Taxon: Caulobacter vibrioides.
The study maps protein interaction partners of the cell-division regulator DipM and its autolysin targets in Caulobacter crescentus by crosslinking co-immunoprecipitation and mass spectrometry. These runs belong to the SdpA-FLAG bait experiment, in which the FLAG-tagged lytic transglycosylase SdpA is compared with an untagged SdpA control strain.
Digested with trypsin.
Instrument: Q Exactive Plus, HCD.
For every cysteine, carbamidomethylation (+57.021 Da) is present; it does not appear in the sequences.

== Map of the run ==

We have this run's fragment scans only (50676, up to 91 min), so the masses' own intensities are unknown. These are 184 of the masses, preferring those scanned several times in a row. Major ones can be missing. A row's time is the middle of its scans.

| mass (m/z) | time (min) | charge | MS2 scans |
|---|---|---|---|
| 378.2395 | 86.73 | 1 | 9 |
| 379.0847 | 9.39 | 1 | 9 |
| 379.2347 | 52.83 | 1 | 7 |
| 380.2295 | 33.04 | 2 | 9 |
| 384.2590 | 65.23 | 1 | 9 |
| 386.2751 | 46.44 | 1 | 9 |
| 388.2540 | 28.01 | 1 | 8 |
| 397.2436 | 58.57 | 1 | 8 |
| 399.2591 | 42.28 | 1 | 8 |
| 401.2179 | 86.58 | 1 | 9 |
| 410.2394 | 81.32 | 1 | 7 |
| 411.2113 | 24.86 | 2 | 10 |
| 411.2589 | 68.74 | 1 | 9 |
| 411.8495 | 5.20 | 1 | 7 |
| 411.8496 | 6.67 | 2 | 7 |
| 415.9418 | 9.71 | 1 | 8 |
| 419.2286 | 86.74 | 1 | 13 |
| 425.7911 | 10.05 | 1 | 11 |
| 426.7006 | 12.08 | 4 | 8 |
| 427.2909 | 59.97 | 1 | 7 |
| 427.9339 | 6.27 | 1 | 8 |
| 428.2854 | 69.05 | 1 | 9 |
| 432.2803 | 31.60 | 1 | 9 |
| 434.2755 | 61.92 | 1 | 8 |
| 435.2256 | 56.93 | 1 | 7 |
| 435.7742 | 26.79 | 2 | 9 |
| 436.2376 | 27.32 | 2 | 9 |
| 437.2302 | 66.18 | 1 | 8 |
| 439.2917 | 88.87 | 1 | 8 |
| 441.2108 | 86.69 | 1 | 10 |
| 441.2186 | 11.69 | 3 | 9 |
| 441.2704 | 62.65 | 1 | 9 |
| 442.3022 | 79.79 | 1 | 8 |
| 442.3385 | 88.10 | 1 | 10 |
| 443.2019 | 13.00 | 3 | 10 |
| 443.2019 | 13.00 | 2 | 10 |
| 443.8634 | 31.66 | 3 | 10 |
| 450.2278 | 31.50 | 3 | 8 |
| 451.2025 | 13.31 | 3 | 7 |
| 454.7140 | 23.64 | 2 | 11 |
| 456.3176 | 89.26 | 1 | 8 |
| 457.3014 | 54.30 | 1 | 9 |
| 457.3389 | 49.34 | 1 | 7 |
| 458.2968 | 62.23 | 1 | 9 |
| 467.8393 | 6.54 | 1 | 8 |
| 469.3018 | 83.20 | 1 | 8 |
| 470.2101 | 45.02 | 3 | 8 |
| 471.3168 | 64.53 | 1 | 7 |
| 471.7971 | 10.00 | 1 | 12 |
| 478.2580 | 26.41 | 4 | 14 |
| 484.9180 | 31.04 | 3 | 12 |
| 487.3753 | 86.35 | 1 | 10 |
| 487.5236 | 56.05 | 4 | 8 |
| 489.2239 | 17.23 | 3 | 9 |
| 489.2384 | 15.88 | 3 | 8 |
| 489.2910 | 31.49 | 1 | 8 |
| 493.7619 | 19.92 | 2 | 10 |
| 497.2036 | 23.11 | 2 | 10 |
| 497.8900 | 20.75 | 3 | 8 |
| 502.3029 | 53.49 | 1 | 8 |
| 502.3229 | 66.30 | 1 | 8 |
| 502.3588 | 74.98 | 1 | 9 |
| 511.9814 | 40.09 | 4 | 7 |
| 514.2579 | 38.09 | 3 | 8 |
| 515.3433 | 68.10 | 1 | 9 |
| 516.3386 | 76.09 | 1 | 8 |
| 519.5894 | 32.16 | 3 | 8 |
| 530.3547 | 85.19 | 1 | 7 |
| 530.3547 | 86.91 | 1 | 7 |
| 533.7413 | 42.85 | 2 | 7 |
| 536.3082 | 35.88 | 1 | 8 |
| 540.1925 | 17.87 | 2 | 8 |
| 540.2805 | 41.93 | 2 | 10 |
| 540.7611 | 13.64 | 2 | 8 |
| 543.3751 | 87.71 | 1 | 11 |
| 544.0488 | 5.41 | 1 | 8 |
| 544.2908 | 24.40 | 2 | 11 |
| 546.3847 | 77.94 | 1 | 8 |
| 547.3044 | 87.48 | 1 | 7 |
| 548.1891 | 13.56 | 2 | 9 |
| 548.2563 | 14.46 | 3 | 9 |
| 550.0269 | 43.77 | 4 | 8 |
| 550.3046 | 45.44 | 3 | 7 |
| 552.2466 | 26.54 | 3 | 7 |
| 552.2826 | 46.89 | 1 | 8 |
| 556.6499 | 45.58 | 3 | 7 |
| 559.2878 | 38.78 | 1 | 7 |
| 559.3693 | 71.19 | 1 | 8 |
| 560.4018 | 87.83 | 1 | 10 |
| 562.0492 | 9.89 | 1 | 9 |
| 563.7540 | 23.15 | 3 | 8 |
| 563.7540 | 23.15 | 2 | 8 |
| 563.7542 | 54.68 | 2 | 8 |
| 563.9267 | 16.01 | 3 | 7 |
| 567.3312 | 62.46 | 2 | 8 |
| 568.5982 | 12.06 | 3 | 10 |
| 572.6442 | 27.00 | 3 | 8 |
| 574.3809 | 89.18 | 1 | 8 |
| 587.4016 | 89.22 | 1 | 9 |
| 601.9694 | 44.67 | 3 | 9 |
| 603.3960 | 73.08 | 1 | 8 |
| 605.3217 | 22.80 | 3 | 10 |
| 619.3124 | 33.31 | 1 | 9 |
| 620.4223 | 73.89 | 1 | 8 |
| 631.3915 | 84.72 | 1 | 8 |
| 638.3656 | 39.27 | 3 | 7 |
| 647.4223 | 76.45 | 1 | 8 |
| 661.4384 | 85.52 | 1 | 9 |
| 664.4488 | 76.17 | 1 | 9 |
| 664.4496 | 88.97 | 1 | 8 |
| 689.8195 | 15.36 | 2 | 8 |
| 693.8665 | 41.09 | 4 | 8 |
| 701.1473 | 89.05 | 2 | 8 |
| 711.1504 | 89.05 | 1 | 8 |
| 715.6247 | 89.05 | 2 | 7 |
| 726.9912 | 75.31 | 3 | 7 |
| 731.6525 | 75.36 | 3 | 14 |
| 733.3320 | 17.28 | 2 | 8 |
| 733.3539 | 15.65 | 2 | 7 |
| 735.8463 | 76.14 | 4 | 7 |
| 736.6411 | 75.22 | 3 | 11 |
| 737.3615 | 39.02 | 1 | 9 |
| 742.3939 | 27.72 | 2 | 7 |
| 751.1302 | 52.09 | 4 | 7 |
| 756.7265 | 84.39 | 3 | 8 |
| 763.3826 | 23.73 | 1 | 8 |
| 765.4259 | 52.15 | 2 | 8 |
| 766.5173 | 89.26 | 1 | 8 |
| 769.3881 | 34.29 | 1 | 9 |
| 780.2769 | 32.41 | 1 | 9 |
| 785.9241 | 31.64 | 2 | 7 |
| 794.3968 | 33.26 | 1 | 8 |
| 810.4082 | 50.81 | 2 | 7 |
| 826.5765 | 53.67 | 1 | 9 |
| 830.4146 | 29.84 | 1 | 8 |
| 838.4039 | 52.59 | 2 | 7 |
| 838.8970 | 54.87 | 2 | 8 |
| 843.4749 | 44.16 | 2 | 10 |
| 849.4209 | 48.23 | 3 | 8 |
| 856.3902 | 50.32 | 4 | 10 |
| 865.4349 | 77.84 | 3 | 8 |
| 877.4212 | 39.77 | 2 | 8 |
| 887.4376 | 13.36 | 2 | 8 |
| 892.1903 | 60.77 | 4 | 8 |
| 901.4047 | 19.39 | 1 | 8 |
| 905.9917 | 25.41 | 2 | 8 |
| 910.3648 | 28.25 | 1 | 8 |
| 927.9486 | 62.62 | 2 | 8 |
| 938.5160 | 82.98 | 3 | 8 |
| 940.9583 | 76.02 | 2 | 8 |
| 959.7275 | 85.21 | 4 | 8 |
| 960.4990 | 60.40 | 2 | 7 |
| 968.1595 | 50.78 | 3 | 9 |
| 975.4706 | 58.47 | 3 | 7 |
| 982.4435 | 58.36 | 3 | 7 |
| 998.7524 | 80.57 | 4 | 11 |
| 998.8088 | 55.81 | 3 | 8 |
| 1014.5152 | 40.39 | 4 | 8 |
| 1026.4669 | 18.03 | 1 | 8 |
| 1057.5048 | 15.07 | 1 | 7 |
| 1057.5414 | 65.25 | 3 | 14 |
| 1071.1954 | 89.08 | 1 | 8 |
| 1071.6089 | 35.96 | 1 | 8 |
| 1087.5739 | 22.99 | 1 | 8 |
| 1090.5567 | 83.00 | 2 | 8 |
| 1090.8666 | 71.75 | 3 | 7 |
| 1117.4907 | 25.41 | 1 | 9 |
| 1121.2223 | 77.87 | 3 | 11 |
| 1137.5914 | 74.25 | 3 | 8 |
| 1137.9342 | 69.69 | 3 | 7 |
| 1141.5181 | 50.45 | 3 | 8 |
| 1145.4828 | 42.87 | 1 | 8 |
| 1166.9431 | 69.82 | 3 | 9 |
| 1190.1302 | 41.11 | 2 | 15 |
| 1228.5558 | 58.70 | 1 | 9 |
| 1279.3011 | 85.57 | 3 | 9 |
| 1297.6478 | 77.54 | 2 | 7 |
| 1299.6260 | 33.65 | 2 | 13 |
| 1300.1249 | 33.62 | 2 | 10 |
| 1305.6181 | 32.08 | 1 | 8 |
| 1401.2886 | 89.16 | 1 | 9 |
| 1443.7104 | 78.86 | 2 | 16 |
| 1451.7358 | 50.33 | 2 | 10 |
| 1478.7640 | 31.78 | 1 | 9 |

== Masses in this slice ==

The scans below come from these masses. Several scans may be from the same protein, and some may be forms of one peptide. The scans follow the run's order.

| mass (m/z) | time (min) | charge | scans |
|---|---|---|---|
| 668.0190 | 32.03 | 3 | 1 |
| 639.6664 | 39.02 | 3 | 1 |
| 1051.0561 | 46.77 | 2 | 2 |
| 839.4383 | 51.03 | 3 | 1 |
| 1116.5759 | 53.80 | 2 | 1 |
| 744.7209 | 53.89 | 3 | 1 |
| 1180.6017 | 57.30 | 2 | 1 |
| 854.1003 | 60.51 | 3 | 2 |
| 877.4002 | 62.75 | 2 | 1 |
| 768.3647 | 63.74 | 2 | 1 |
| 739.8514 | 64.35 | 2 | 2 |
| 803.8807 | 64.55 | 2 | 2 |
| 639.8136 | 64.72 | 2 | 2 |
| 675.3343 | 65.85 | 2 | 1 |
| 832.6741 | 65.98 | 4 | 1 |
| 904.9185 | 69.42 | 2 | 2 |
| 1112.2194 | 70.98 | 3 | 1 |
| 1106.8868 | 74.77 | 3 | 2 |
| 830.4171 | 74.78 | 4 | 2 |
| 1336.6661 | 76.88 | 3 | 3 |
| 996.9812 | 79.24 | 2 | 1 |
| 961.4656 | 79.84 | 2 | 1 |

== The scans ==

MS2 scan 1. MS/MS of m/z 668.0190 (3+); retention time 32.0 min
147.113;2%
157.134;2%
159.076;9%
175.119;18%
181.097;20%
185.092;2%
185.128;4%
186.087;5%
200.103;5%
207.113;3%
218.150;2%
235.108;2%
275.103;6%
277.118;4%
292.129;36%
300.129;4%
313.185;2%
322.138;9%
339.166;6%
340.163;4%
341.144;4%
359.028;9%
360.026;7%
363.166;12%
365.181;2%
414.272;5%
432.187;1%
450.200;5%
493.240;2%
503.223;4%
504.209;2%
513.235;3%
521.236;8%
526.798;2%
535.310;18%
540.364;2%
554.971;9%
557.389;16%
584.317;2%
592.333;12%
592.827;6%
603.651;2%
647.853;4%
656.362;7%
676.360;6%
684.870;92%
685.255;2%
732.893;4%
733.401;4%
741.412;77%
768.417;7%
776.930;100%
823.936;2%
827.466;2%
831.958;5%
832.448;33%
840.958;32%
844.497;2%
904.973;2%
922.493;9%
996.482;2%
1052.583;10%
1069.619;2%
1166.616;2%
Assignments:
  175.119 y1 +R
  557.389 y4 +LIR
  844.497 y7 +ATD
  1069.619 y9 +PQ
  535.310 y9^2
  592.333 y10^2 +N
  656.362 y11^2 +Q
  684.870 y12^2 +G
  741.412 y13^2 +I
  776.930 y14^2 +A
  840.958 y15^2 +Q
  922.493 y16^2 +Y
  159.076 b2 +SA
  322.138 b3 +Y
  450.200 b4 +Q
  521.236 b5 +A
  540.364 y4-NH3
  827.466 y7-NH3
  1052.583 y9-NH3
  526.798 y9-NH3^2
  1166.616 y10-NH3
  647.853 y11-NH3^2
  676.360 y12-NH3^2
  732.893 y13-NH3^2
  768.417 y14-NH3^2
  831.958 y15-H2O^2
  832.448 y15-NH3^2
  432.187 b4-H2O
  503.223 b5-H2O
  504.209 b5-NH3
  493.240 a5
  157.134 int. AI-CO
  185.128 int. AI
  186.087 int. GQ
  200.103 int. QA
  207.113 int. AY-CO
  235.108 int. AY
  292.129 int. YQ
  300.129 int. GQN
  313.185 int. QAI
  340.163 int. QNP
  363.166 int. AYQ
  733.401 y13-NH3^2 13C
Rank 1: SAYQAIGQNPQATDLIRR
Assignment confidence: high, 99%
Alternatives: none found
Source protein: Soluble lytic murein transglycosylase SdpA (sdpA, A0A0H3C7P1)

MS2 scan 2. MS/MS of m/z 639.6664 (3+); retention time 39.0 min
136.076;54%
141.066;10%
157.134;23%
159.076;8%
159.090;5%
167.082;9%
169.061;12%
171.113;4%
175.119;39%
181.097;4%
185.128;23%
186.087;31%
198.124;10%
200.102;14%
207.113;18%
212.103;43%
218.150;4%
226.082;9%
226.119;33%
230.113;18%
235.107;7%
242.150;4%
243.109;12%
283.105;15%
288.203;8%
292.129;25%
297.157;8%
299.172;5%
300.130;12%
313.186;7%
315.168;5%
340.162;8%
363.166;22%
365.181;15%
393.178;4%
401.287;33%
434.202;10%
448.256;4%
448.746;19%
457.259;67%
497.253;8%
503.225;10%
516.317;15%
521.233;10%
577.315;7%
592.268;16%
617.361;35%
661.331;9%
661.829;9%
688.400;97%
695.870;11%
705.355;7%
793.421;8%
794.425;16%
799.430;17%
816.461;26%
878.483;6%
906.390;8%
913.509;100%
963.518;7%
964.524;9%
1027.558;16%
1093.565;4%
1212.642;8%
Assignments:
  175.119 y1 +R
  288.203 y2 +I
  401.287 y3 +L
  516.317 y4 +D
  617.361 y5 +T
  688.400 y6 +A
  816.461 y7 +Q
  913.509 y8 +P
  457.259 y8^2
  1027.558 y9 +N
  1212.642 y11 +GQ
  159.076 b2 +AS
  230.113 b3 +A
  393.178 b4 +Y
  521.233 b5 +Q
  592.268 b6 +A
  705.355 b7 +I
  799.430 y7-NH3
  448.256 y8-H2O^2
  448.746 y8-NH3^2
  141.066 b2-H2O
  212.103 b3-H2O
  503.225 b5-H2O
  365.181 a4
  157.134 int. AI-CO
  171.113 int. IG
  185.128 int. AI
  186.087 int. GQ
  198.124 int. PQ-CO
  200.102 int. QA
  207.113 int. AY-CO
  226.119 int. PQ
  235.107 int. AY
  242.150 int. AIG
  243.109 int. QN
  292.129 int. YQ
  297.157 int. PQA
  299.172 int. IGQ
  300.130 int. GQN
  313.186 int. QAI
  340.162 int. QNP
  363.166 int. AYQ
  434.202 int. AYQA
  136.076 Imm-Y
Rank 1: ASAYQAIGQNPQATDLIR
Assignment confidence: high, 99%
Alternatives: none found
Source protein: Soluble lytic murein transglycosylase SdpA (sdpA, A0A0H3C7P1)

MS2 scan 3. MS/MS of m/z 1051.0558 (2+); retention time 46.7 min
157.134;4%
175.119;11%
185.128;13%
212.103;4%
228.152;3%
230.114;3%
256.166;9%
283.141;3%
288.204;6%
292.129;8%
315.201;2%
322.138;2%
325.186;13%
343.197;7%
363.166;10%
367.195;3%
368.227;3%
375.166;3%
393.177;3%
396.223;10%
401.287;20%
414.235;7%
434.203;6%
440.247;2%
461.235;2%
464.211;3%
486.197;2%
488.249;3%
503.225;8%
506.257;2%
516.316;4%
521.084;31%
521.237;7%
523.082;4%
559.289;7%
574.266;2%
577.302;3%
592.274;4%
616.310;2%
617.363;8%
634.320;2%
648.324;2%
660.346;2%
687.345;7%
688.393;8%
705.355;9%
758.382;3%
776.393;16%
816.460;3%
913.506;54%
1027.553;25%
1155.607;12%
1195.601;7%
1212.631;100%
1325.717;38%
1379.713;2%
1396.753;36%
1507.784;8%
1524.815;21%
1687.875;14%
Compared with scan 2, this peptide measures about 184.12 Da heavier. Shared peaks include that scan's y3, y4, y5, y6, y7, y8, y9 and y11. Moved by the same mass: that scan's b2 to 343.197 (b4 here), b3 to 414.235 (b5 here), b4 to 577.302 (b6 here), b5 to 705.355 (b7 here), b6 to 776.393 (b8 here).
Assignments:
  175.119 y1 +R
  288.204 y2 +I
  401.287 y3 +L
  516.316 y4 +D
  617.363 y5 +T
  688.393 y6 +A
  816.460 y7 +Q
  913.506 y8 +P
  1027.553 y9 +N
  1155.607 y10 +Q
  1212.631 y11 +G
  1325.717 y12 +I
  1396.753 y13 +A
  1524.815 y14 +Q
  1687.875 y15 +Y
  185.128 b2 +AL
  256.166 b3 +A
  343.197 b4 +S
  414.235 b5 +A
  577.302 b6 +Y
  705.355 b7 +Q
  776.393 b8 +A
  1195.601 y11-NH3
  1379.713 y13-NH3
  1507.784 y14-NH3
  325.186 b4-H2O
  396.223 b5-H2O
  559.289 b6-H2O
  687.345 b7-H2O
  758.382 b8-H2O
  157.134 a2
  315.201 a4
  212.103 int. NP
  230.114 int. ASA
  292.129 int. YQ
  322.138 int. SAY
  363.166 int. AYQ
  393.177 int. ASAY
  434.203 int. AYQA
Rank 1: ALASAYQAIGQNPQATDLIR
Assignment confidence: high, 99%
Alternatives: none found
Source protein: Soluble lytic murein transglycosylase SdpA (sdpA, A0A0H3C7P1)

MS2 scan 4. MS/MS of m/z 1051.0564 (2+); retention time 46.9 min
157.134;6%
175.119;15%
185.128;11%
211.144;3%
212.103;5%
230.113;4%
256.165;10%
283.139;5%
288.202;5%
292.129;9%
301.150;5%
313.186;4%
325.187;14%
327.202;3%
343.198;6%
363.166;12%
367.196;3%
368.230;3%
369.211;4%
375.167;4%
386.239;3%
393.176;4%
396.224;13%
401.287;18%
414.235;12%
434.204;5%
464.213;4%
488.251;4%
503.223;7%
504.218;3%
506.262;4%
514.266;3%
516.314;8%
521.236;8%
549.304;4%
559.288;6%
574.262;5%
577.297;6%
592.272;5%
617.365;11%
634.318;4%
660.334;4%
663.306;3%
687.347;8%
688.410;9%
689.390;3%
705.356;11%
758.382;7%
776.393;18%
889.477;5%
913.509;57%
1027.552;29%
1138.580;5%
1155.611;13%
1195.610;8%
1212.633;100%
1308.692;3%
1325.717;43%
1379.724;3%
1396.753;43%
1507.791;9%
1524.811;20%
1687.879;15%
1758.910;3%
The same precursor as scan 3 and at about the same time. Shared peaks include that scan's y8, y9, y10, y11, y12, y13, y14 and y15.
Assignments:
  175.119 y1 +R
  288.202 y2 +I
  401.287 y3 +L
  516.314 y4 +D
  617.365 y5 +T
  913.509 y8 +PQA
  1027.552 y9 +N
  1155.611 y10 +Q
  1212.633 y11 +G
  1325.717 y12 +I
  1396.753 y13 +A
  1524.811 y14 +Q
  1687.879 y15 +Y
  1758.910 y16 +A
  185.128 b2 +AL
  256.165 b3 +A
  343.198 b4 +S
  414.235 b5 +A
  577.297 b6 +Y
  705.356 b7 +Q
  776.393 b8 +A
  889.477 b9 +I
  1138.580 y10-NH3
  1195.610 y11-NH3
  1308.692 y12-NH3
  1379.724 y13-NH3
  1507.791 y14-NH3
  325.187 b4-H2O
  396.224 b5-H2O
  559.288 b6-H2O
  687.347 b7-H2O
  758.382 b8-H2O
  157.134 a2
  386.239 a5
  549.304 a6
  212.103 int. NP
  230.113 int. ASA
  283.139 int. QAT-H2O
  292.129 int. YQ
  301.150 int. QAT
  313.186 int. QAI
  363.166 int. AYQ
  393.176 int. ASAY
  434.204 int. AYQA
Rank 1: ALASAYQAIGQNPQATDLIR
Assignment confidence: high, 99%
Alternatives: none found
Source protein: Soluble lytic murein transglycosylase SdpA (sdpA, A0A0H3C7P1)

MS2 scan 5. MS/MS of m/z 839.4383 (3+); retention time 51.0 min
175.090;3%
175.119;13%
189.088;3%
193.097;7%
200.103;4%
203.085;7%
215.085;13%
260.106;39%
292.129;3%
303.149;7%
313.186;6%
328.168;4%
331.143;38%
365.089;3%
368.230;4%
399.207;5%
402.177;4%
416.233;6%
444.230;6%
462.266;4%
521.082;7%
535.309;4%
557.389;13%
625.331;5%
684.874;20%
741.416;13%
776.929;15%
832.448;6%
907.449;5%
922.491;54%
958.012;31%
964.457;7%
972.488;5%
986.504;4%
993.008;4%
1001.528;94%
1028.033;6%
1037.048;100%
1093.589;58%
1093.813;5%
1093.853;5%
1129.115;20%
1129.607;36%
Relative to scan 1, the neutral mass is about 514.26 Da heavier. The peaks in common include scan 1's y1, y4, y9^2, y12^2, y13^2, y14^2 and y16^2. Moved by the same mass: that scan's b4 to 964.457 (b10 here).
Assignments:
  175.119 y1 +R
  557.389 y4 +LIR
  535.309 y9^2
  684.874 y12^2 +GQN
  741.416 y13^2 +I
  776.929 y14^2 +A
  922.491 y16^2 +YQ
  958.012 y17^2 +A
  1001.528 y18^2 +S
  1037.048 y19^2 +A
  1093.589 y20^2 +L
  1129.115 y21^2 +A
  260.106 b3 +GAM
  331.143 b4 +A
  444.230 b5 +L
  964.457 b10
  832.448 y15-NH3^2
  993.008 y18-NH3^2
  1028.033 y19-H2O^2
  303.149 a4
  416.233 a5
  175.090 int. AM-CO
  200.103 int. QA
  203.085 int. AM
  292.129 int. YQ
  313.186 int. QAI
  1129.607 y21^2 13C
Rank 1: GAMALASAYQAIGQNPQATDLIRR
Assignment confidence: high, 99%
Alternatives: none found
Source protein: Soluble lytic murein transglycosylase SdpA (sdpA, A0A0H3C7P1)

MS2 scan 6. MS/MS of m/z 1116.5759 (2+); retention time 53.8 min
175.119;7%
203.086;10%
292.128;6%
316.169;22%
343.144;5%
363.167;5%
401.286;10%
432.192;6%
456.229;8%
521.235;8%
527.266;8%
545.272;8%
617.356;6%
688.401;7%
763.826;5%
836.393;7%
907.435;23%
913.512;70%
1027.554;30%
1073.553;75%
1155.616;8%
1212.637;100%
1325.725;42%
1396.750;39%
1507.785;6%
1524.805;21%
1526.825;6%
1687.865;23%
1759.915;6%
Relative to scan 4, this peptide measures about 131.04 Da heavier. Shared peaks include that scan's y8, y9, y10, y11, y12, y13, y14 and y15. Moved by the same mass: scan 4's b2 to 316.169 (b3 here), b5 to 545.272 (b6 here), b7 to 836.393 (b8 here), b8 to 907.435 (b9 here).
Assignments:
  175.119 y1 +R
  401.286 y3 +LI
  617.356 y5 +TD
  688.401 y6 +A
  913.512 y8 +PQ
  1027.554 y9 +N
  1155.616 y10 +Q
  1212.637 y11 +G
  1325.725 y12 +I
  1396.750 y13 +A
  1524.805 y14 +Q
  1687.865 y15 +Y
  203.086 b2 +MA
  316.169 b3 +L
  545.272 b6 +ASA
  836.393 b8 +YQ
  907.435 b9 +A
  1507.785 y14-NH3
  456.229 b5-H2O
  527.266 b6-H2O
  292.128 int. YQ
  363.167 int. AYQ
Rank 1: MALASAYQAIGQNPQATDLIR
Assignment confidence: high, 99%
Alternatives: none found
Source protein: Soluble lytic murein transglycosylase SdpA (sdpA, A0A0H3C7P1)

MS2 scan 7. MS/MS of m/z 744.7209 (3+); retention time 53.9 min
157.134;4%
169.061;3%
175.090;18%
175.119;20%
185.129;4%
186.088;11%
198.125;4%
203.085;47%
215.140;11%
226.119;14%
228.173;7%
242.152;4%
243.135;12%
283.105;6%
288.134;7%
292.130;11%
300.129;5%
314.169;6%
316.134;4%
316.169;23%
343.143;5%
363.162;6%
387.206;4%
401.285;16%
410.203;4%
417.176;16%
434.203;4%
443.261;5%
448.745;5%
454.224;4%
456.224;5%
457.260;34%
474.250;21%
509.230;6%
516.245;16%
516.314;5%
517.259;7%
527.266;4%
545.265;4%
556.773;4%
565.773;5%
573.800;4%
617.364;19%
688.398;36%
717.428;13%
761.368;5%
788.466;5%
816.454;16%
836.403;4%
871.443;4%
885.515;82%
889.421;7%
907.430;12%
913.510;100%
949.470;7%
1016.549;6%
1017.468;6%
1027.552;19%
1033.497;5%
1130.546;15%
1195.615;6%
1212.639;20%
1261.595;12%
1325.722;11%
Same neutral mass as scan 6, in a different charge state and at about the same time. Shared peaks include scan 6's y1, y3, y5, y6, y8, y9, y11 and y12.
Assignments:
  175.119 y1 +R
  401.285 y3 +LI
  516.314 y4 +D
  617.364 y5 +T
  688.398 y6 +A
  816.454 y7 +Q
  913.510 y8 +P
  457.260 y8^2
  1027.552 y9 +N
  1212.639 y11 +GQ
  1325.722 y12 +I
  203.085 b2 +MA
  316.169 b3 +L
  387.206 b4 +A
  545.265 b6 +SA
  836.403 b8 +YQ
  907.430 b9 +A
  448.745 y8-NH3^2
  1195.615 y11-NH3
  871.443 y16-NH3^2
  456.224 b5-H2O
  527.266 b6-H2O
  889.421 b9-H2O
  175.090 a2
  157.134 int. AL-CO
  185.129 int. AL
  186.088 int. GQ
  198.125 int. PQ-CO
  226.119 int. PQ
  242.152 int. AIG
  292.130 int. YQ
  300.129 int. GQN
  434.203 int. AYQA
Rank 1: MALASAYQAIGQNPQATDLIR
Assignment confidence: high, 99%
Alternatives: none found
Source protein: Soluble lytic murein transglycosylase SdpA (sdpA, A0A0H3C7P1)

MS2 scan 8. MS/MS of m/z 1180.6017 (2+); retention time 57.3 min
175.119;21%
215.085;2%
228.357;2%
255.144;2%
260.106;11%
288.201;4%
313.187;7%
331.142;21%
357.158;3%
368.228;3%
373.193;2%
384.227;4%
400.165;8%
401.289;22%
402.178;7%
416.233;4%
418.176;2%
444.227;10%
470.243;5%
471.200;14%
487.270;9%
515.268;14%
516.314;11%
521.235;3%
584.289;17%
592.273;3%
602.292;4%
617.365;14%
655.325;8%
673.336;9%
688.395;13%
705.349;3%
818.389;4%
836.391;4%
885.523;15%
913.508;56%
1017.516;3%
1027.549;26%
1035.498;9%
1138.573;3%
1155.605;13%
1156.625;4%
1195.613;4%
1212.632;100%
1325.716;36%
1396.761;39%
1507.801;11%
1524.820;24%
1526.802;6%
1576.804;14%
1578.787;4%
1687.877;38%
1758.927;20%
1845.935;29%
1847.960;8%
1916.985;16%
Compared with scan 7, this peptide measures about 128.05 Da heavier. Recurring here: scan 7's y3, y4, y5, y6, y8, y9, y11 and y12. Moved by the same mass: scan 7's b2 to 331.142 (b4 here), b3 to 444.227 (b5 here), b9 to 1035.498 (b11 here).
Assignments:
  175.119 y1 +R
  288.201 y2 +I
  401.289 y3 +L
  516.314 y4 +D
  617.365 y5 +T
  688.395 y6 +A
  913.508 y8 +PQ
  1027.549 y9 +N
  1155.605 y10 +Q
  1212.632 y11 +G
  1325.716 y12 +I
  1396.761 y13 +A
  1524.820 y14 +Q
  1687.877 y15 +Y
  1758.927 y16 +A
  1845.935 y17 +S
  1916.985 y18 +A
  260.106 b3 +GAM
  331.142 b4 +A
  444.227 b5 +L
  515.268 b6 +A
  602.292 b7 +S
  673.336 b8 +A
  836.391 b9 +Y
  1035.498 b11 +QA
  1138.573 y10-NH3
  1195.613 y11-NH3
  1507.801 y14-NH3
  584.289 b7-H2O
  655.325 b8-H2O
  818.389 b9-H2O
  416.233 a5
  487.270 a6
  313.187 int. QAI
Rank 1: GAMALASAYQAIGQNPQATDLIR
Assignment confidence: high, 99%
Alternatives: none found
Source protein: Soluble lytic murein transglycosylase SdpA (sdpA, A0A0H3C7P1)

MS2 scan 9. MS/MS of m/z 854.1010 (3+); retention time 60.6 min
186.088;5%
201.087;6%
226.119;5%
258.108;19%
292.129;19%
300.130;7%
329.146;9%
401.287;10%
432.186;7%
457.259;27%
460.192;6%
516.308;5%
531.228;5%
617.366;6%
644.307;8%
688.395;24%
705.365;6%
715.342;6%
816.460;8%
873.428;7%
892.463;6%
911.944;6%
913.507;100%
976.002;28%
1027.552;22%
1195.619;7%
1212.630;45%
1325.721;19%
Against scan 8, the neutral mass is about 200.09 Da heavier. Shared peaks include scan 8's y3, y4, y5, y6, y8, y9, y11 and y12. Moved by the same mass: scan 8's b3 to 460.192 (b5 here), b4 to 531.228 (b6 here), b5 to 644.307 (b7 here), b8 to 873.428 (b10 here).
Assignments:
  401.287 y3 +LIR
  516.308 y4 +D
  617.366 y5 +T
  688.395 y6 +A
  816.460 y7 +Q
  913.507 y8 +P
  457.259 y8^2
  1027.552 y9 +N
  1212.630 y11 +GQ
  1325.721 y12 +I
  201.087 b2 +AE
  258.108 b3 +G
  329.146 b4 +A
  460.192 b5 +M
  531.228 b6 +A
  644.307 b7 +L
  715.342 b8 +A
  873.428 b10 +SA
  1195.619 y11-NH3
  186.088 int. GQ
  226.119 int. PQ
  292.129 int. YQ
  300.130 int. GQN
Rank 1: AEGAMALASAYQAIGQNPQATDLIR
Assignment confidence: high, 99%
Alternatives: none found
Source protein: Soluble lytic murein transglycosylase SdpA (sdpA, A0A0H3C7P1)

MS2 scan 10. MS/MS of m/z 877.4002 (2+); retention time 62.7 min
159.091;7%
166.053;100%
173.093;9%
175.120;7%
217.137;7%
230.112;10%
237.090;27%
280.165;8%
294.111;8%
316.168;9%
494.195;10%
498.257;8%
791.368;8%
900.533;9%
Assignments:
  166.053 y1 +M[+15.9949]
  237.090 y2 +A
  294.111 y3 +G
  494.195 y5 +AE
  316.168 b3 +MIA
  173.093 y2-CH4SO
  230.112 y3-CH4SO
  217.137 a2
  498.257 int. PVTAE
  159.091 Imm-W
Rank 1: MIAWFGGAEPVTAEGAM[+15.9949]
Assignment confidence: fairly high, 90%
Alternatives: none found
Source protein: Soluble lytic murein transglycosylase SdpA (sdpA, A0A0H3C7P1)

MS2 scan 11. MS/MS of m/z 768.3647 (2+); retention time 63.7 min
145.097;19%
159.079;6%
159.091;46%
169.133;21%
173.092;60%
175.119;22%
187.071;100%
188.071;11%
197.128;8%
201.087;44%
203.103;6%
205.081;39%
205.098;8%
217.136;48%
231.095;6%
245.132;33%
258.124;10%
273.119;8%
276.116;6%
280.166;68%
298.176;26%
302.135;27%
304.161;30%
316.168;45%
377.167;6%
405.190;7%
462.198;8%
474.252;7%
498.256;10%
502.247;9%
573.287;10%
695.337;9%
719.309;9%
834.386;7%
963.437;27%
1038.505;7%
Assignments:
  205.081 y2 +EG
  276.116 y3 +A
  377.167 y4 +T
  573.287 y6 +PV
  245.132 b2 +MI
  316.168 b3 +A
  502.247 b4 +W
  963.437 b9
  187.071 y2-H2O
  217.136 a2
  474.252 a4
  145.097 int. TA-CO
  169.133 int. PV-CO
  173.092 int. TA
  197.128 int. PV
  201.087 int. AE
  205.098 int. FG
  258.124 int. AW
  280.166 int. PVT-H2O
  298.176 int. PVT
  302.135 int. TAE
  405.190 int. AWF
  498.256 int. PVTAE
  159.091 Imm-W
Rank 1: MIAWFGGAEPVTAEG
Assignment confidence: high, 99%
Alternatives: none found
Source protein: Soluble lytic murein transglycosylase SdpA (sdpA, A0A0H3C7P1)

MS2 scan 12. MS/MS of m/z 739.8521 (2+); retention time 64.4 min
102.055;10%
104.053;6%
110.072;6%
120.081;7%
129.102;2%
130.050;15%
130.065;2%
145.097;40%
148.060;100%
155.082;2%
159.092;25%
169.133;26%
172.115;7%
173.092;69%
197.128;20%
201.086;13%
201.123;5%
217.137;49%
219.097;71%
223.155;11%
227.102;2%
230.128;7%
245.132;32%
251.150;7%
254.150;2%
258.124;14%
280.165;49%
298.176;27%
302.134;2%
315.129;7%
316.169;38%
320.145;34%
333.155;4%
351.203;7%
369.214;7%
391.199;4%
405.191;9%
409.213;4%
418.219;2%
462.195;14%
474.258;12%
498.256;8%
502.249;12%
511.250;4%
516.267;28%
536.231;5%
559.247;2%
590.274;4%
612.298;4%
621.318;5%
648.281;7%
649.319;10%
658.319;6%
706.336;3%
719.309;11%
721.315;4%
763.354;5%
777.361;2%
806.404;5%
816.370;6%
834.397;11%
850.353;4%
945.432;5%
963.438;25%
Compared with scan 11, the neutral mass is about 57.03 Da lighter. Shared peaks include that scan's b2, b3, b4 and b9. Shifted by that mass: that scan's y2 to 148.060 (y1 here), y3 to 219.097 (y2 here), y4 to 320.145 (y3 here), y6 to 516.267 (y5 here).
Assignments:
  148.060 y1 +E
  219.097 y2 +A
  320.145 y3 +T
  516.267 y5 +PV
  245.132 b2 +MI
  316.169 b3 +A
  502.249 b4 +W
  649.319 b5 +F
  706.336 b6 +G
  763.354 b7 +G
  834.397 b8 +A
  963.438 b9 +E
  130.050 y1-H2O
  201.086 y2-H2O
  302.134 y3-H2O
  498.256 y5-H2O
  945.432 b9-H2O
  217.137 a2
  621.318 a5
  806.404 a8
  145.097 int. TA-CO
  155.082 int. TA-H2O
  169.133 int. PV-CO
  173.092 int. TA
  197.128 int. PV
  201.123 int. VT
  227.102 int. EP
  230.128 int. AW-CO
  258.124 int. AW
  280.165 int. PVT-H2O
  298.176 int. PVT
  315.129 int. GGAE
  333.155 int. FGGA
  369.214 int. PVTA
  405.191 int. AWF
  102.055 Imm-E
  104.053 Imm-M
  120.081 Imm-F
  159.092 Imm-W
Rank 1: MIAWFGGAEPVTAE
Assignment confidence: high, 99%
Alternatives: none found
Source protein: Soluble lytic murein transglycosylase SdpA (sdpA, A0A0H3C7P1)

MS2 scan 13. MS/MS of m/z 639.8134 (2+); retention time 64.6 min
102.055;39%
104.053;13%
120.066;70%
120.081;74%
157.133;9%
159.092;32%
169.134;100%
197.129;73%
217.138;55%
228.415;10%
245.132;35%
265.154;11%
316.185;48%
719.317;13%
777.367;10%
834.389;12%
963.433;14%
Against scan 12, the neutral mass is about 200.08 Da lighter. Recurring here: scan 12's b2, b8 and b9. Moved by the same mass: that scan's y3 to 120.066 (y1 here), y5 to 316.185 (y3 here).
Assignments:
  120.066 y1 +T
  316.185 y3 +PV
  777.367 y8
  245.132 b2 +MI
  834.389 b8
  963.433 b9 +E
  102.055 y1-H2O
  217.138 a2
  169.134 int. PV-CO
  197.129 int. PV
  104.053 Imm-M
  120.081 Imm-F
  159.092 Imm-W
Rank 1: MIAWFGGAEPVT
Assignment confidence: fairly high, 90%
Alternatives: none found
Source protein: Soluble lytic murein transglycosylase SdpA (sdpA, A0A0H3C7P1)

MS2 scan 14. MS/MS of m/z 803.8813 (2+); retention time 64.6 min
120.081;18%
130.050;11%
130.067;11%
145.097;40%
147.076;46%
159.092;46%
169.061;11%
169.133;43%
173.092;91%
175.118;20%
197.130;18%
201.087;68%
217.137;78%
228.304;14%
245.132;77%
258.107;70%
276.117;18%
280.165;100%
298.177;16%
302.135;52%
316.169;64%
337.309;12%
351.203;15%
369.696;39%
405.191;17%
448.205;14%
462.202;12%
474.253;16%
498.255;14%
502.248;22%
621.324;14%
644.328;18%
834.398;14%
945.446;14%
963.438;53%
Relative to scan 11, this peptide measures about 71.03 Da heavier. Recurring here: that scan's b2, b3, b4 and b9. Shifted by that mass: scan 11's y2 to 276.117 (y3 here), y4 to 448.205 (y5 here), y6 to 644.328 (y7 here).
Assignments:
  147.076 y2 +GA
  276.117 y3 +E
  448.205 y5 +TA
  644.328 y7 +PV
  245.132 b2 +MI
  316.169 b3 +A
  502.248 b4 +W
  834.398 b8
  963.438 b9 +E
  258.107 y3-H2O
  217.137 a2
  474.253 a4
  145.097 int. TA-CO
  169.133 int. PV-CO
  173.092 int. TA
  197.130 int. PV
  201.087 int. AE
  280.165 int. PVT-H2O
  298.177 int. PVT
  302.135 int. TAE
  405.191 int. AWF
  498.255 int. PVTAE
  120.081 Imm-F
  159.092 Imm-W
Rank 1: MIAWFGGAEPVTAEGA
Assignment confidence: high, 99%
Alternatives: none found
Source protein: Soluble lytic murein transglycosylase SdpA (sdpA, A0A0H3C7P1)

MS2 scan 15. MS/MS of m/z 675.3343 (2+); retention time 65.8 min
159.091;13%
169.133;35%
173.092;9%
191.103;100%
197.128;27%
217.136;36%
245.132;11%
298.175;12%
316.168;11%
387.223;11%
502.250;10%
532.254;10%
Compared with scan 13, the neutral mass is about 71.04 Da heavier. Shared peaks include that scan's b2. Moved by the same mass: that scan's y1 to 191.103 (y2 here), y3 to 387.223 (y4 here).
Assignments:
  191.103 y2 +TA
  387.223 y4 +PV
  245.132 b2 +MI
  316.168 b3 +A
  502.250 b4 +W
  173.092 y2-H2O
  217.136 a2
  169.133 int. PV-CO
  197.128 int. PV
  298.175 int. PVT
  159.091 Imm-W
Rank 1: MIAWFGGAEPVTA
Assignment confidence: fairly high, 85%
Alternatives: none found
Source protein: Soluble lytic murein transglycosylase SdpA (sdpA, A0A0H3C7P1)

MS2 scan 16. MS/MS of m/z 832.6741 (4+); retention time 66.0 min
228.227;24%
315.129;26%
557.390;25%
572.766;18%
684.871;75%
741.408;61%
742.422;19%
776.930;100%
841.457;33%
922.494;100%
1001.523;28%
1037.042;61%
Compared with scan 5, the neutral mass is about 811.37 Da heavier. Shared peaks include that scan's y4, y12^2, y13^2, y14^2, y16^2, y18^2 and y19^2.
Assignments:
  557.390 y4
  684.871 y12^2
  741.408 y13^2 +I
  776.930 y14^2 +A
  922.494 y16^2 +YQ
  1001.523 y18^2 +SA
  1037.042 y19^2 +A
  315.129 b4
Rank 1: GGAEPVTAEGAMALASAYQAIGQNPQATDLIRR
Assignment confidence: fairly high, 90%
Alternatives: none found
Source protein: Soluble lytic murein transglycosylase SdpA (sdpA, A0A0H3C7P1)

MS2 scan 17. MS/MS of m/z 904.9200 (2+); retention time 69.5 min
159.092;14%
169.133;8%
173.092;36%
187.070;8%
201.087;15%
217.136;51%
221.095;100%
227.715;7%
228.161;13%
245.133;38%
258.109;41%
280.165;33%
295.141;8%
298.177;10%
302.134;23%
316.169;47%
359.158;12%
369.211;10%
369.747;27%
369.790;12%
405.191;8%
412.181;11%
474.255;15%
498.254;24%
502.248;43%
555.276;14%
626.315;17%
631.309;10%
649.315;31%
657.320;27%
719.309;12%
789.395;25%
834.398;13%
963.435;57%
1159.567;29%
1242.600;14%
Relative to scan 14, this peptide measures about 202.08 Da heavier. Recurring here: scan 14's b2, b3, b4, b8 and b9.
Assignments:
  221.095 y2 +MA
  245.133 b2 +MI
  316.169 b3 +A
  502.248 b4 +W
  649.315 b5 +F
  834.398 b8 +GGA
  963.435 b9 +E
  1159.567 b11 +PV
  631.309 b5-H2O
  1242.600 b12-H2O
  217.136 a2
  474.255 a4
  173.092 int. TA
  187.070 int. EG
  201.087 int. AE
  258.109 int. GAE
  280.165 int. PVT-H2O
  298.177 int. PVT
  302.134 int. TAE
  359.158 int. TAEG
  369.211 int. PVTA
  405.191 int. AWF
  498.254 int. PVTAE
  555.276 int. PVTAEG
  159.092 Imm-W
Rank 1: MIAWFGGAEPVTAEGAMA
Assignment confidence: fairly high, 90%
Alternatives: none found
Source protein: Soluble lytic murein transglycosylase SdpA (sdpA, A0A0H3C7P1)

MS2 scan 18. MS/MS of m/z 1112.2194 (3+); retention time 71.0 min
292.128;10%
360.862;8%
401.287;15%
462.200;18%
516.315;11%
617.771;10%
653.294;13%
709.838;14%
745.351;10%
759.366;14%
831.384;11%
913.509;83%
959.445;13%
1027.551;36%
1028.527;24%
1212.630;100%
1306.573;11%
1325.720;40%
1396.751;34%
Against scan 9, this peptide measures about 774.36 Da heavier. The peaks in common include that scan's y3, y4, y8, y9, y11 and y12.
Assignments:
  401.287 y3 +LIR
  516.315 y4 +D
  913.509 y8
  1027.551 y9 +N
  1212.630 y11 +GQ
  1325.720 y12 +I
  1396.751 y13 +A
  462.200 b5
  759.366 b8 +PVT
  959.445 b10 +AE
  292.128 int. YQ
Rank 1: FGGAEPVTAEGAM[+15.9949]ALASAYQAIGQNPQATDLIR
Assignment confidence: fairly high, 90%
Alternatives: none found
Source protein: Soluble lytic murein transglycosylase SdpA (sdpA, A0A0H3C7P1)

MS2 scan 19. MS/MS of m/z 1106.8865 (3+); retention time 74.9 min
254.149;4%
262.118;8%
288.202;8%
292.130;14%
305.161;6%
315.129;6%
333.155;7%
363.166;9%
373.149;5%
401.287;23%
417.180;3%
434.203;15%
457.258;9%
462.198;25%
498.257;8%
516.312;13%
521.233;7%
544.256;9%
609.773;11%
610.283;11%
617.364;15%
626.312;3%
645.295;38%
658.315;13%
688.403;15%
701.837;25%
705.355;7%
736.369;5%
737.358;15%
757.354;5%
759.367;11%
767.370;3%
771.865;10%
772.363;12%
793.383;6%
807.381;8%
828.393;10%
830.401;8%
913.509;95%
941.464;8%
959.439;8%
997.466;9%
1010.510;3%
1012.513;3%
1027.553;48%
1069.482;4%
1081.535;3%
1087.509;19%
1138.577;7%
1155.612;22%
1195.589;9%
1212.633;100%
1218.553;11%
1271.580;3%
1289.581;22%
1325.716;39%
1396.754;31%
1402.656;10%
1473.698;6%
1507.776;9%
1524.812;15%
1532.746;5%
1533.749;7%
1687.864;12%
Relative to scan 18, this peptide measures about 16.00 Da lighter. Recurring here: scan 18's b10, y3, y4, y8, y9, y11, y12 and y13.
Assignments:
  288.202 y2 +IR
  401.287 y3 +L
  516.312 y4 +D
  617.364 y5 +T
  688.403 y6 +A
  913.509 y8 +PQ
  457.258 y8^2
  1027.553 y9 +N
  1155.612 y10 +Q
  1212.633 y11 +G
  1325.716 y12 +I
  1396.754 y13 +A
  1524.812 y14 +Q
  1687.864 y15 +Y
  262.118 b3 +FGG
  333.155 b4 +A
  462.198 b5 +E
  658.315 b7 +PV
  759.367 b8 +T
  830.401 b9 +A
  959.439 b10 +E
  1087.509 b12 +GA
  1218.553 b13 +M
  1289.581 b14 +A
  1402.656 b15 +L
  1473.698 b16 +A
  1138.577 y10-NH3
  1507.776 y14-NH3
  1271.580 b14-H2O
  305.161 a4
  434.203 a5
  292.130 int. YQ
  315.129 int. GGAE
  363.166 int. AYQ
  498.257 int. PVTAE
  626.312 int. PQATDL
Rank 1: FGGAEPVTAEGAMALASAYQAIGQNPQATDLIR
Assignment confidence: high, 99%
Alternatives: none found
Source protein: Soluble lytic murein transglycosylase SdpA (sdpA, A0A0H3C7P1)

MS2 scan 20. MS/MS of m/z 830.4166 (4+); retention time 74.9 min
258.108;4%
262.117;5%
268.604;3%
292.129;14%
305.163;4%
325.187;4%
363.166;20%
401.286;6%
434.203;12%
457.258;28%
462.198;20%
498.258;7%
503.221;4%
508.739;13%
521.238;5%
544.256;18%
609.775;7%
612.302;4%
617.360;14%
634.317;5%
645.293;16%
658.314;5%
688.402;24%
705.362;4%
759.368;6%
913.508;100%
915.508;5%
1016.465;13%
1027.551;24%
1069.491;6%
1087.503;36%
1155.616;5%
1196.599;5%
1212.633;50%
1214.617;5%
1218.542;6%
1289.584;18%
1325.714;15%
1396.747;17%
The same neutral mass as scan 19, at another charge and at about the same time. Shared peaks include that scan's y6, y8, y8^2, y9, y10, y11, y12 and y13.
Assignments:
  401.286 y3 +LIR
  617.360 y5 +TD
  688.402 y6 +A
  913.508 y8 +PQ
  457.258 y8^2
  1027.551 y9 +N
  1155.616 y10 +Q
  1212.633 y11 +G
  1325.714 y12 +I
  1396.747 y13 +A
  262.117 b3 +FGG
  462.198 b5 +AE
  658.314 b7 +PV
  759.368 b8 +T
  1016.465 b11 +AEG
  1087.503 b12 +A
  1218.542 b13 +M
  1289.584 b14 +A
  1069.491 b12-H2O
  434.203 a5
  258.108 int. GAE
  292.129 int. YQ
  363.166 int. AYQ
  498.258 int. PVTAE
Rank 1: FGGAEPVTAEGAMALASAYQAIGQNPQATDLIR
Assignment confidence: high, 99%
Alternatives: none found
Source protein: Soluble lytic murein transglycosylase SdpA (sdpA, A0A0H3C7P1)

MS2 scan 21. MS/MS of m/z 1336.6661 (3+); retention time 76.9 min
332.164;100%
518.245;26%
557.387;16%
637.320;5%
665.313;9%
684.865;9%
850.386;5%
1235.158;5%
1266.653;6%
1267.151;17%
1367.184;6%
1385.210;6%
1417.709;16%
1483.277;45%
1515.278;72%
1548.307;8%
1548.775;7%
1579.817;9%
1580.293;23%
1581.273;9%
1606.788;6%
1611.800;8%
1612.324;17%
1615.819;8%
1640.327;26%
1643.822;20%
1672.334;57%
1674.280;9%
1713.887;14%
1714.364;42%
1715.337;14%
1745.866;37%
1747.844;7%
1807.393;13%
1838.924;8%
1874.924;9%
Assignments:
  557.387 y4
  684.865 y12^2
  1266.653 y24^2
  1515.278 y29^2
  1579.817 y30^2 +E
  1643.822 y32^2 +GA
  1672.334 y33^2 +G
  1745.866 y34^2 +F
  1838.924 y35^2 +W
  332.164 b3 +M[+15.9949]IA
  518.245 b4 +W
  665.313 b5 +F
  850.386 b8 +GGA
  1483.277 y29-CH4SO^2
  1606.788 y31-NH3^2
  637.320 a5
  1267.151 y24^2 13C
Rank 1: M[+15.9949]IAWFGGAEPVTAEGAM[+15.9949]ALASAYQAIGQNPQATDLIRR
Assignment confidence: low, 60%
Alternatives: none found
Source protein: Soluble lytic murein transglycosylase SdpA (sdpA, A0A0H3C7P1), if the peptide is right

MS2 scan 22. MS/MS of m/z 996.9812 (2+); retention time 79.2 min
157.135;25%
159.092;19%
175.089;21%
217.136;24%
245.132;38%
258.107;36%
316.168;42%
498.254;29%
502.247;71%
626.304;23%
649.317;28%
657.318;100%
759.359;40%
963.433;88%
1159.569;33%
Against scan 17, the neutral mass is about 184.12 Da heavier. Shared peaks include scan 17's b2, b3, b4, b5, b9 and b11.
Assignments:
  245.132 b2 +MI
  316.168 b3 +A
  502.247 b4 +W
  649.317 b5 +F
  963.433 b9
  1159.569 b11 +PV
  217.136 a2
  258.107 int. GAE
  498.254 int. PVTAE
  159.092 Imm-W
Rank 1: MIAWFGGAEPVTAEGAMALA
Assignment confidence: fairly high, 90%
Alternatives: none found
Source protein: Soluble lytic murein transglycosylase SdpA (sdpA, A0A0H3C7P1)

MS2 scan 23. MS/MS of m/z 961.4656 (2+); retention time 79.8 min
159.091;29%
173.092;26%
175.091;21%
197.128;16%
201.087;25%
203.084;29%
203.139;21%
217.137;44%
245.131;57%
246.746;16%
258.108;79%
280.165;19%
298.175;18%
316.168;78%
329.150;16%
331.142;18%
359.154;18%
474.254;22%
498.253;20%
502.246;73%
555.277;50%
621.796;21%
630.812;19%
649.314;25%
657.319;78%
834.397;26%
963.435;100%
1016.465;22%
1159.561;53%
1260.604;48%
Against scan 22, this peptide measures about 71.03 Da lighter. Recurring here: that scan's b2, b3, b4, b5, b9 and b11.
Assignments:
  203.139 y2 +AL
  245.131 b2 +MI
  316.168 b3 +A
  502.246 b4 +W
  649.314 b5 +F
  834.397 b8 +GGA
  963.435 b9 +E
  1159.561 b11 +PV
  1260.604 b12 +T
  217.137 a2
  474.254 a4
  173.092 int. TA
  175.091 int. AM-CO
  197.128 int. PV
  201.087 int. AE
  203.084 int. AM
  258.108 int. GAE
  280.165 int. PVT-H2O
  298.175 int. PVT
  331.142 int. GAMA
  359.154 int. TAEG
  498.253 int. PVTAE
  555.277 int. PVTAEG
  159.091 Imm-W
Rank 1: MIAWFGGAEPVTAEGAMAL
Assignment confidence: high, 99%
Alternatives: none found
Source protein: Soluble lytic murein transglycosylase SdpA (sdpA, A0A0H3C7P1)

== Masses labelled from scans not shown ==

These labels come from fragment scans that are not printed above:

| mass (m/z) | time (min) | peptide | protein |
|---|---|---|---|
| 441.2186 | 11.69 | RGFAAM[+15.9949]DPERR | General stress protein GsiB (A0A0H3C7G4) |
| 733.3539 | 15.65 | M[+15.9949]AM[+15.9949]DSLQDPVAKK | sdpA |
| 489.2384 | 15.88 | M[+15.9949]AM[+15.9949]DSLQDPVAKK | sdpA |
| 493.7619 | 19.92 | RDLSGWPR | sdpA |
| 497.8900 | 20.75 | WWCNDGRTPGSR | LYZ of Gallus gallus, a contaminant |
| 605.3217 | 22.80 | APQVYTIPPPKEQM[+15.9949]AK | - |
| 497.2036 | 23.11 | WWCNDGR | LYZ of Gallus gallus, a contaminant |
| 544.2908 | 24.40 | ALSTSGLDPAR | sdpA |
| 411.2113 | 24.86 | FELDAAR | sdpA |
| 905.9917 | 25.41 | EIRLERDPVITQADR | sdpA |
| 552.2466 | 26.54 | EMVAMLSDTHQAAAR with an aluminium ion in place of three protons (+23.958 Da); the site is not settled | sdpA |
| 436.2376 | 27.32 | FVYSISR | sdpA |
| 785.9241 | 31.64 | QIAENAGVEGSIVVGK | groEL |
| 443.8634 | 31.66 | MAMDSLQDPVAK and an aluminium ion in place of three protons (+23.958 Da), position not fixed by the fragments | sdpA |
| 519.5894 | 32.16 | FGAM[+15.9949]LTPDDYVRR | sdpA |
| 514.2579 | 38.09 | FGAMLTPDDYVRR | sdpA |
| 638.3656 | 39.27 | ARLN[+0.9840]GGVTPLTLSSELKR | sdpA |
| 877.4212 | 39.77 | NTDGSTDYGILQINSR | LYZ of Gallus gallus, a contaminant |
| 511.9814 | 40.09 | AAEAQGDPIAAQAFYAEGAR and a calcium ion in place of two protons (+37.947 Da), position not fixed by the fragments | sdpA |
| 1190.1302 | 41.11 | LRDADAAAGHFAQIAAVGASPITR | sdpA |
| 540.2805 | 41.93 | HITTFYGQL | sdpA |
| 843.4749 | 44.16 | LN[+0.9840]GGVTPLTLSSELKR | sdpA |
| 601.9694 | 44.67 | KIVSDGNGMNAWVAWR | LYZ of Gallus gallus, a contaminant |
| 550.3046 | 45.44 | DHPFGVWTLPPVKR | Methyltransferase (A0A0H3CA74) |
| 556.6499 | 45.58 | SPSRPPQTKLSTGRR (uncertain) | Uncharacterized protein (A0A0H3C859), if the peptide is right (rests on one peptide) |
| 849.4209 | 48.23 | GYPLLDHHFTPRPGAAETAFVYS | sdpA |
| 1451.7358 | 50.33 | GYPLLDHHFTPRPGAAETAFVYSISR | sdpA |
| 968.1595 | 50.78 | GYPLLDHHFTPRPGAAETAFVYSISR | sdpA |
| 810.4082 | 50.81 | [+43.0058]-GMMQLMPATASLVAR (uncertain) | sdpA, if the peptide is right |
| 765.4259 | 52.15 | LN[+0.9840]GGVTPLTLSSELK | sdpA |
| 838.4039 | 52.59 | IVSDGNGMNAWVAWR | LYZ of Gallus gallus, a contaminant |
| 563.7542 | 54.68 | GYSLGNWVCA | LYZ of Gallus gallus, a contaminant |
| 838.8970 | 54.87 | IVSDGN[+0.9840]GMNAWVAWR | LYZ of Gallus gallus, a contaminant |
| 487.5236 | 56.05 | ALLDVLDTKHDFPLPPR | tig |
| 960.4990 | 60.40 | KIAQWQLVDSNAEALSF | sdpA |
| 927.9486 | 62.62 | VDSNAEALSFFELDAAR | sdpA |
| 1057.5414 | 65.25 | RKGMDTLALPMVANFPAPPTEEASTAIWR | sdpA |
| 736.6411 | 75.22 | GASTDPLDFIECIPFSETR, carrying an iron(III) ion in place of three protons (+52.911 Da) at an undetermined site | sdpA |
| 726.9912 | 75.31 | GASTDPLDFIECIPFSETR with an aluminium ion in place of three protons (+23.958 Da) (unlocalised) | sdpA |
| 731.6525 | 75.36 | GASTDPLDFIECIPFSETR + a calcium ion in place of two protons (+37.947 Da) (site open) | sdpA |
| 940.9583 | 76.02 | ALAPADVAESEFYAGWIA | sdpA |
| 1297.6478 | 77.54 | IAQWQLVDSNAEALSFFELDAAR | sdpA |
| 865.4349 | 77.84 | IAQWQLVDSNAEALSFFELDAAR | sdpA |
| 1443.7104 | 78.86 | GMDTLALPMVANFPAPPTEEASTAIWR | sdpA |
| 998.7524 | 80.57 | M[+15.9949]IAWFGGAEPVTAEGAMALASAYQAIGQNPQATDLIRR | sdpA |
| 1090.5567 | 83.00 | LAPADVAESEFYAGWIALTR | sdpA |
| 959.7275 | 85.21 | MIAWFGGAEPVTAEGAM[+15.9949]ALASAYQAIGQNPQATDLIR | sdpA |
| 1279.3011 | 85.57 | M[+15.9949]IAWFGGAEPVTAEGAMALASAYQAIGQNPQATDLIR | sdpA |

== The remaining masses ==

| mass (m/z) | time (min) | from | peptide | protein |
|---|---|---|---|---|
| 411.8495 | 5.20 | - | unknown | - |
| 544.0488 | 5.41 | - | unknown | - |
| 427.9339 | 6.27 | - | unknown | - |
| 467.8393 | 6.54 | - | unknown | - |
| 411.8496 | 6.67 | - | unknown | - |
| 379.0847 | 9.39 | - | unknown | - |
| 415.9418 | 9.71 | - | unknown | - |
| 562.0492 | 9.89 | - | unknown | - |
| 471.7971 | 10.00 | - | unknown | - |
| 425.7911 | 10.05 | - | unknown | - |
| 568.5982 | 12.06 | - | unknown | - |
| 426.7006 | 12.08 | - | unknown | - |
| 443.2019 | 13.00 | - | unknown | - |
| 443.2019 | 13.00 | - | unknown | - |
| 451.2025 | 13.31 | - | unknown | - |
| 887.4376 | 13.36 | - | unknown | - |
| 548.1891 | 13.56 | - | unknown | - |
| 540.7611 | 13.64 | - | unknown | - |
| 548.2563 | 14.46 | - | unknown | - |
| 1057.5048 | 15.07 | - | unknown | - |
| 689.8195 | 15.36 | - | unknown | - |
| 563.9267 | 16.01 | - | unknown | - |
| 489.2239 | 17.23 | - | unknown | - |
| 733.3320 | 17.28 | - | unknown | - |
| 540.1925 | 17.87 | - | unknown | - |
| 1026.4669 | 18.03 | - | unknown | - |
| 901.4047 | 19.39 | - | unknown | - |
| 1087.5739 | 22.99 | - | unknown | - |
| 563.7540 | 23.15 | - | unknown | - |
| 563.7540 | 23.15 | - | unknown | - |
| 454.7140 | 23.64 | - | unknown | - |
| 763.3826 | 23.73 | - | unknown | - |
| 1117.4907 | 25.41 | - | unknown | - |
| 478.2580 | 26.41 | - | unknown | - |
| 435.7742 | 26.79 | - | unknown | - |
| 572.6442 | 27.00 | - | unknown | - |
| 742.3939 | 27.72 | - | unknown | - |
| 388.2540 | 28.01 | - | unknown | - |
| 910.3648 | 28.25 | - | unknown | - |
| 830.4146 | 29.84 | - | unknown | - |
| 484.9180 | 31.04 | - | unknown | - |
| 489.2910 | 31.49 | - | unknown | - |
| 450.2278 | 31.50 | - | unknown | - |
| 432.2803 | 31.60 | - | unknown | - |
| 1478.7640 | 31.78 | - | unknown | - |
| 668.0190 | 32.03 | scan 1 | SAYQAIGQNPQATDLIRR | sdpA |
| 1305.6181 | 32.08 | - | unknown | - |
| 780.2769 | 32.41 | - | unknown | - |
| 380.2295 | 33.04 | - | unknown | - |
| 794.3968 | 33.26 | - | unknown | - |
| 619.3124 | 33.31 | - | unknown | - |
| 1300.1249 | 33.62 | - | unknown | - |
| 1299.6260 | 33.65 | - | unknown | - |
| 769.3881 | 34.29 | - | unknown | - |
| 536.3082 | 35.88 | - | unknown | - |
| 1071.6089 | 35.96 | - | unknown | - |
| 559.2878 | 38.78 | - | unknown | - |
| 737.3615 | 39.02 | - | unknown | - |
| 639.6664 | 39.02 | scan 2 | ASAYQAIGQNPQATDLIR | sdpA |
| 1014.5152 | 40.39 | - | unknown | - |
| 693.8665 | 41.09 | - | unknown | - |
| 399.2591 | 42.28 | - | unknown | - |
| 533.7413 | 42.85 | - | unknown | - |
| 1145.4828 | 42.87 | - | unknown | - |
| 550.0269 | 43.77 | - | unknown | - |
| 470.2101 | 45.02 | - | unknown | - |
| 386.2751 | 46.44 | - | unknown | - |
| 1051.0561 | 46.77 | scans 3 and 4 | ALASAYQAIGQNPQATDLIR | sdpA |
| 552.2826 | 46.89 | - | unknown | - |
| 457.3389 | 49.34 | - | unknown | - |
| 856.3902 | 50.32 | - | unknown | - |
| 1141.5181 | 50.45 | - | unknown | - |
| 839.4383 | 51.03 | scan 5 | GAMALASAYQAIGQNPQATDLIRR | sdpA |
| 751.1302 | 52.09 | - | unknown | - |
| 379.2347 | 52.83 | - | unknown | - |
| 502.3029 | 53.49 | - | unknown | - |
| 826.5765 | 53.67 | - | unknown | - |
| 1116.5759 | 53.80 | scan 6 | MALASAYQAIGQNPQATDLIR | sdpA |
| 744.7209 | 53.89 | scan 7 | MALASAYQAIGQNPQATDLIR | sdpA |
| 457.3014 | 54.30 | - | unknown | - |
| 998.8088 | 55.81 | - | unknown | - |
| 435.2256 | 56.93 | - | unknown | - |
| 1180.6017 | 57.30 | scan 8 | GAMALASAYQAIGQNPQATDLIR | sdpA |
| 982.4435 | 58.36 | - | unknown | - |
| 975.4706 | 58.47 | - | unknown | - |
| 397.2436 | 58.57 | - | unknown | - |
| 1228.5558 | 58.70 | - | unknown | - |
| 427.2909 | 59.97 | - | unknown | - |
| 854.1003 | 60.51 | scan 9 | AEGAMALASAYQAIGQNPQATDLIR | sdpA |
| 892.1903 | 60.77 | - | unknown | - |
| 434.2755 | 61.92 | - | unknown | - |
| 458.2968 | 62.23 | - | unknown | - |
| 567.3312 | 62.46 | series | probably a PEG-type polymer or detergent, in a series 44.026 Da apart in neutral mass | - |
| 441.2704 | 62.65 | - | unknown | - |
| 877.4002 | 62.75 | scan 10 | MIAWFGGAEPVTAEGAM[+15.9949] | sdpA |
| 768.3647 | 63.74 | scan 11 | MIAWFGGAEPVTAEG | sdpA |
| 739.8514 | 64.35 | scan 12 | MIAWFGGAEPVTAE | sdpA |
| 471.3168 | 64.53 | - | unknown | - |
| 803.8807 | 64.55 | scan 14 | MIAWFGGAEPVTAEGA | sdpA |
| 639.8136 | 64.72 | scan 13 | MIAWFGGAEPVT | sdpA |
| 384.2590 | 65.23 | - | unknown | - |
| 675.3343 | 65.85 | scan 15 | MIAWFGGAEPVTA | sdpA |
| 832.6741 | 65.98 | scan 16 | GGAEPVTAEGAMALASAYQAIGQNPQATDLIRR | sdpA |
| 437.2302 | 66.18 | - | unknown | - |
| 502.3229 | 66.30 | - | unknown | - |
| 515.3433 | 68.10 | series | probably a PEG-type polymer or detergent, in a series 44.026 Da apart in neutral mass | - |
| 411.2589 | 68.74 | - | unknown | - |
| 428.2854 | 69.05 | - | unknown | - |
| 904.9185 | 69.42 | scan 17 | MIAWFGGAEPVTAEGAMA | sdpA |
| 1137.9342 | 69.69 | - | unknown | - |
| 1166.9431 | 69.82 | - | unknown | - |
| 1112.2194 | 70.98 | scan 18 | FGGAEPVTAEGAM[+15.9949]ALASAYQAIGQNPQATDLIR | sdpA |
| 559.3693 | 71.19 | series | probably a PEG-type polymer or detergent, in a series 44.026 Da apart in neutral mass | - |
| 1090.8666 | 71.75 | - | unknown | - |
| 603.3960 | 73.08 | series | probably a PEG-type polymer or detergent, in a series 44.026 Da apart in neutral mass | - |
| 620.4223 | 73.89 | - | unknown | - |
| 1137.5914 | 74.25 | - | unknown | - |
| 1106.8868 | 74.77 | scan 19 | FGGAEPVTAEGAMALASAYQAIGQNPQATDLIR | sdpA |
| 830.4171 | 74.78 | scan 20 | FGGAEPVTAEGAMALASAYQAIGQNPQATDLIR | sdpA |
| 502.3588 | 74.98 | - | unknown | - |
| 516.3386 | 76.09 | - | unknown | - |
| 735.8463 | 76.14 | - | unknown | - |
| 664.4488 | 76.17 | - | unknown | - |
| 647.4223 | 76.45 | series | probably a PEG-type polymer or detergent, in a series 44.026 Da apart in neutral mass | - |
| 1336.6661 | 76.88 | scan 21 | M[+15.9949]IAWFGGAEPVTAEGAM[+15.9949]ALASAYQAIGQNPQATDLIRR (uncertain) | sdpA, if the peptide is right |
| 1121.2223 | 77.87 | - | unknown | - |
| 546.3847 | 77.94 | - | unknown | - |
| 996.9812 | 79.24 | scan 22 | MIAWFGGAEPVTAEGAMALA | sdpA |
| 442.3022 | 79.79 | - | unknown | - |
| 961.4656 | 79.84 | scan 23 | MIAWFGGAEPVTAEGAMAL | sdpA |
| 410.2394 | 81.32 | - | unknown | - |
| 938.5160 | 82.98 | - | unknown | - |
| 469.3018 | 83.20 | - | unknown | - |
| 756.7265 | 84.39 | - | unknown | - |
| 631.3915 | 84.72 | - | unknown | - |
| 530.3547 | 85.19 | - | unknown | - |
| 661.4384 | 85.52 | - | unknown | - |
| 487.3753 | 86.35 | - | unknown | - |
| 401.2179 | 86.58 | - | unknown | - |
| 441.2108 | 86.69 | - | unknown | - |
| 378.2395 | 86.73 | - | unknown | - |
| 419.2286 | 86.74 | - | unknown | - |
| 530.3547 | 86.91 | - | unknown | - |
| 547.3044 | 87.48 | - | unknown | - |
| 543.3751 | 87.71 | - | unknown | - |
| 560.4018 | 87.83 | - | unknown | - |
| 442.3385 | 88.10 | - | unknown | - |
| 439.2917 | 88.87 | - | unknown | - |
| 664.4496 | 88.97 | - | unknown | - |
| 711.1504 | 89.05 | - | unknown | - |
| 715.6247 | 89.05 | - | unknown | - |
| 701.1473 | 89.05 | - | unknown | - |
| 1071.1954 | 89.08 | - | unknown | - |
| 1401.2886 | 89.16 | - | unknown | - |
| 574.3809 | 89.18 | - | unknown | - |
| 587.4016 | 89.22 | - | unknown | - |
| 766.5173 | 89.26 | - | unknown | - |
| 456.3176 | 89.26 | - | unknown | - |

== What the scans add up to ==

- Scans 1, 2, 3, 4, 5, 6, 7, 8, 9, 10, 11, 12, 13, 14, 15, 16, 17, 18, 19, 20, 22 and 23: 18 peptides of Soluble lytic murein transglycosylase SdpA (sdpA, A0A0H3C7P1). These scans cover residues 141-178 of its 699 residues. Scan 21 may belong here too.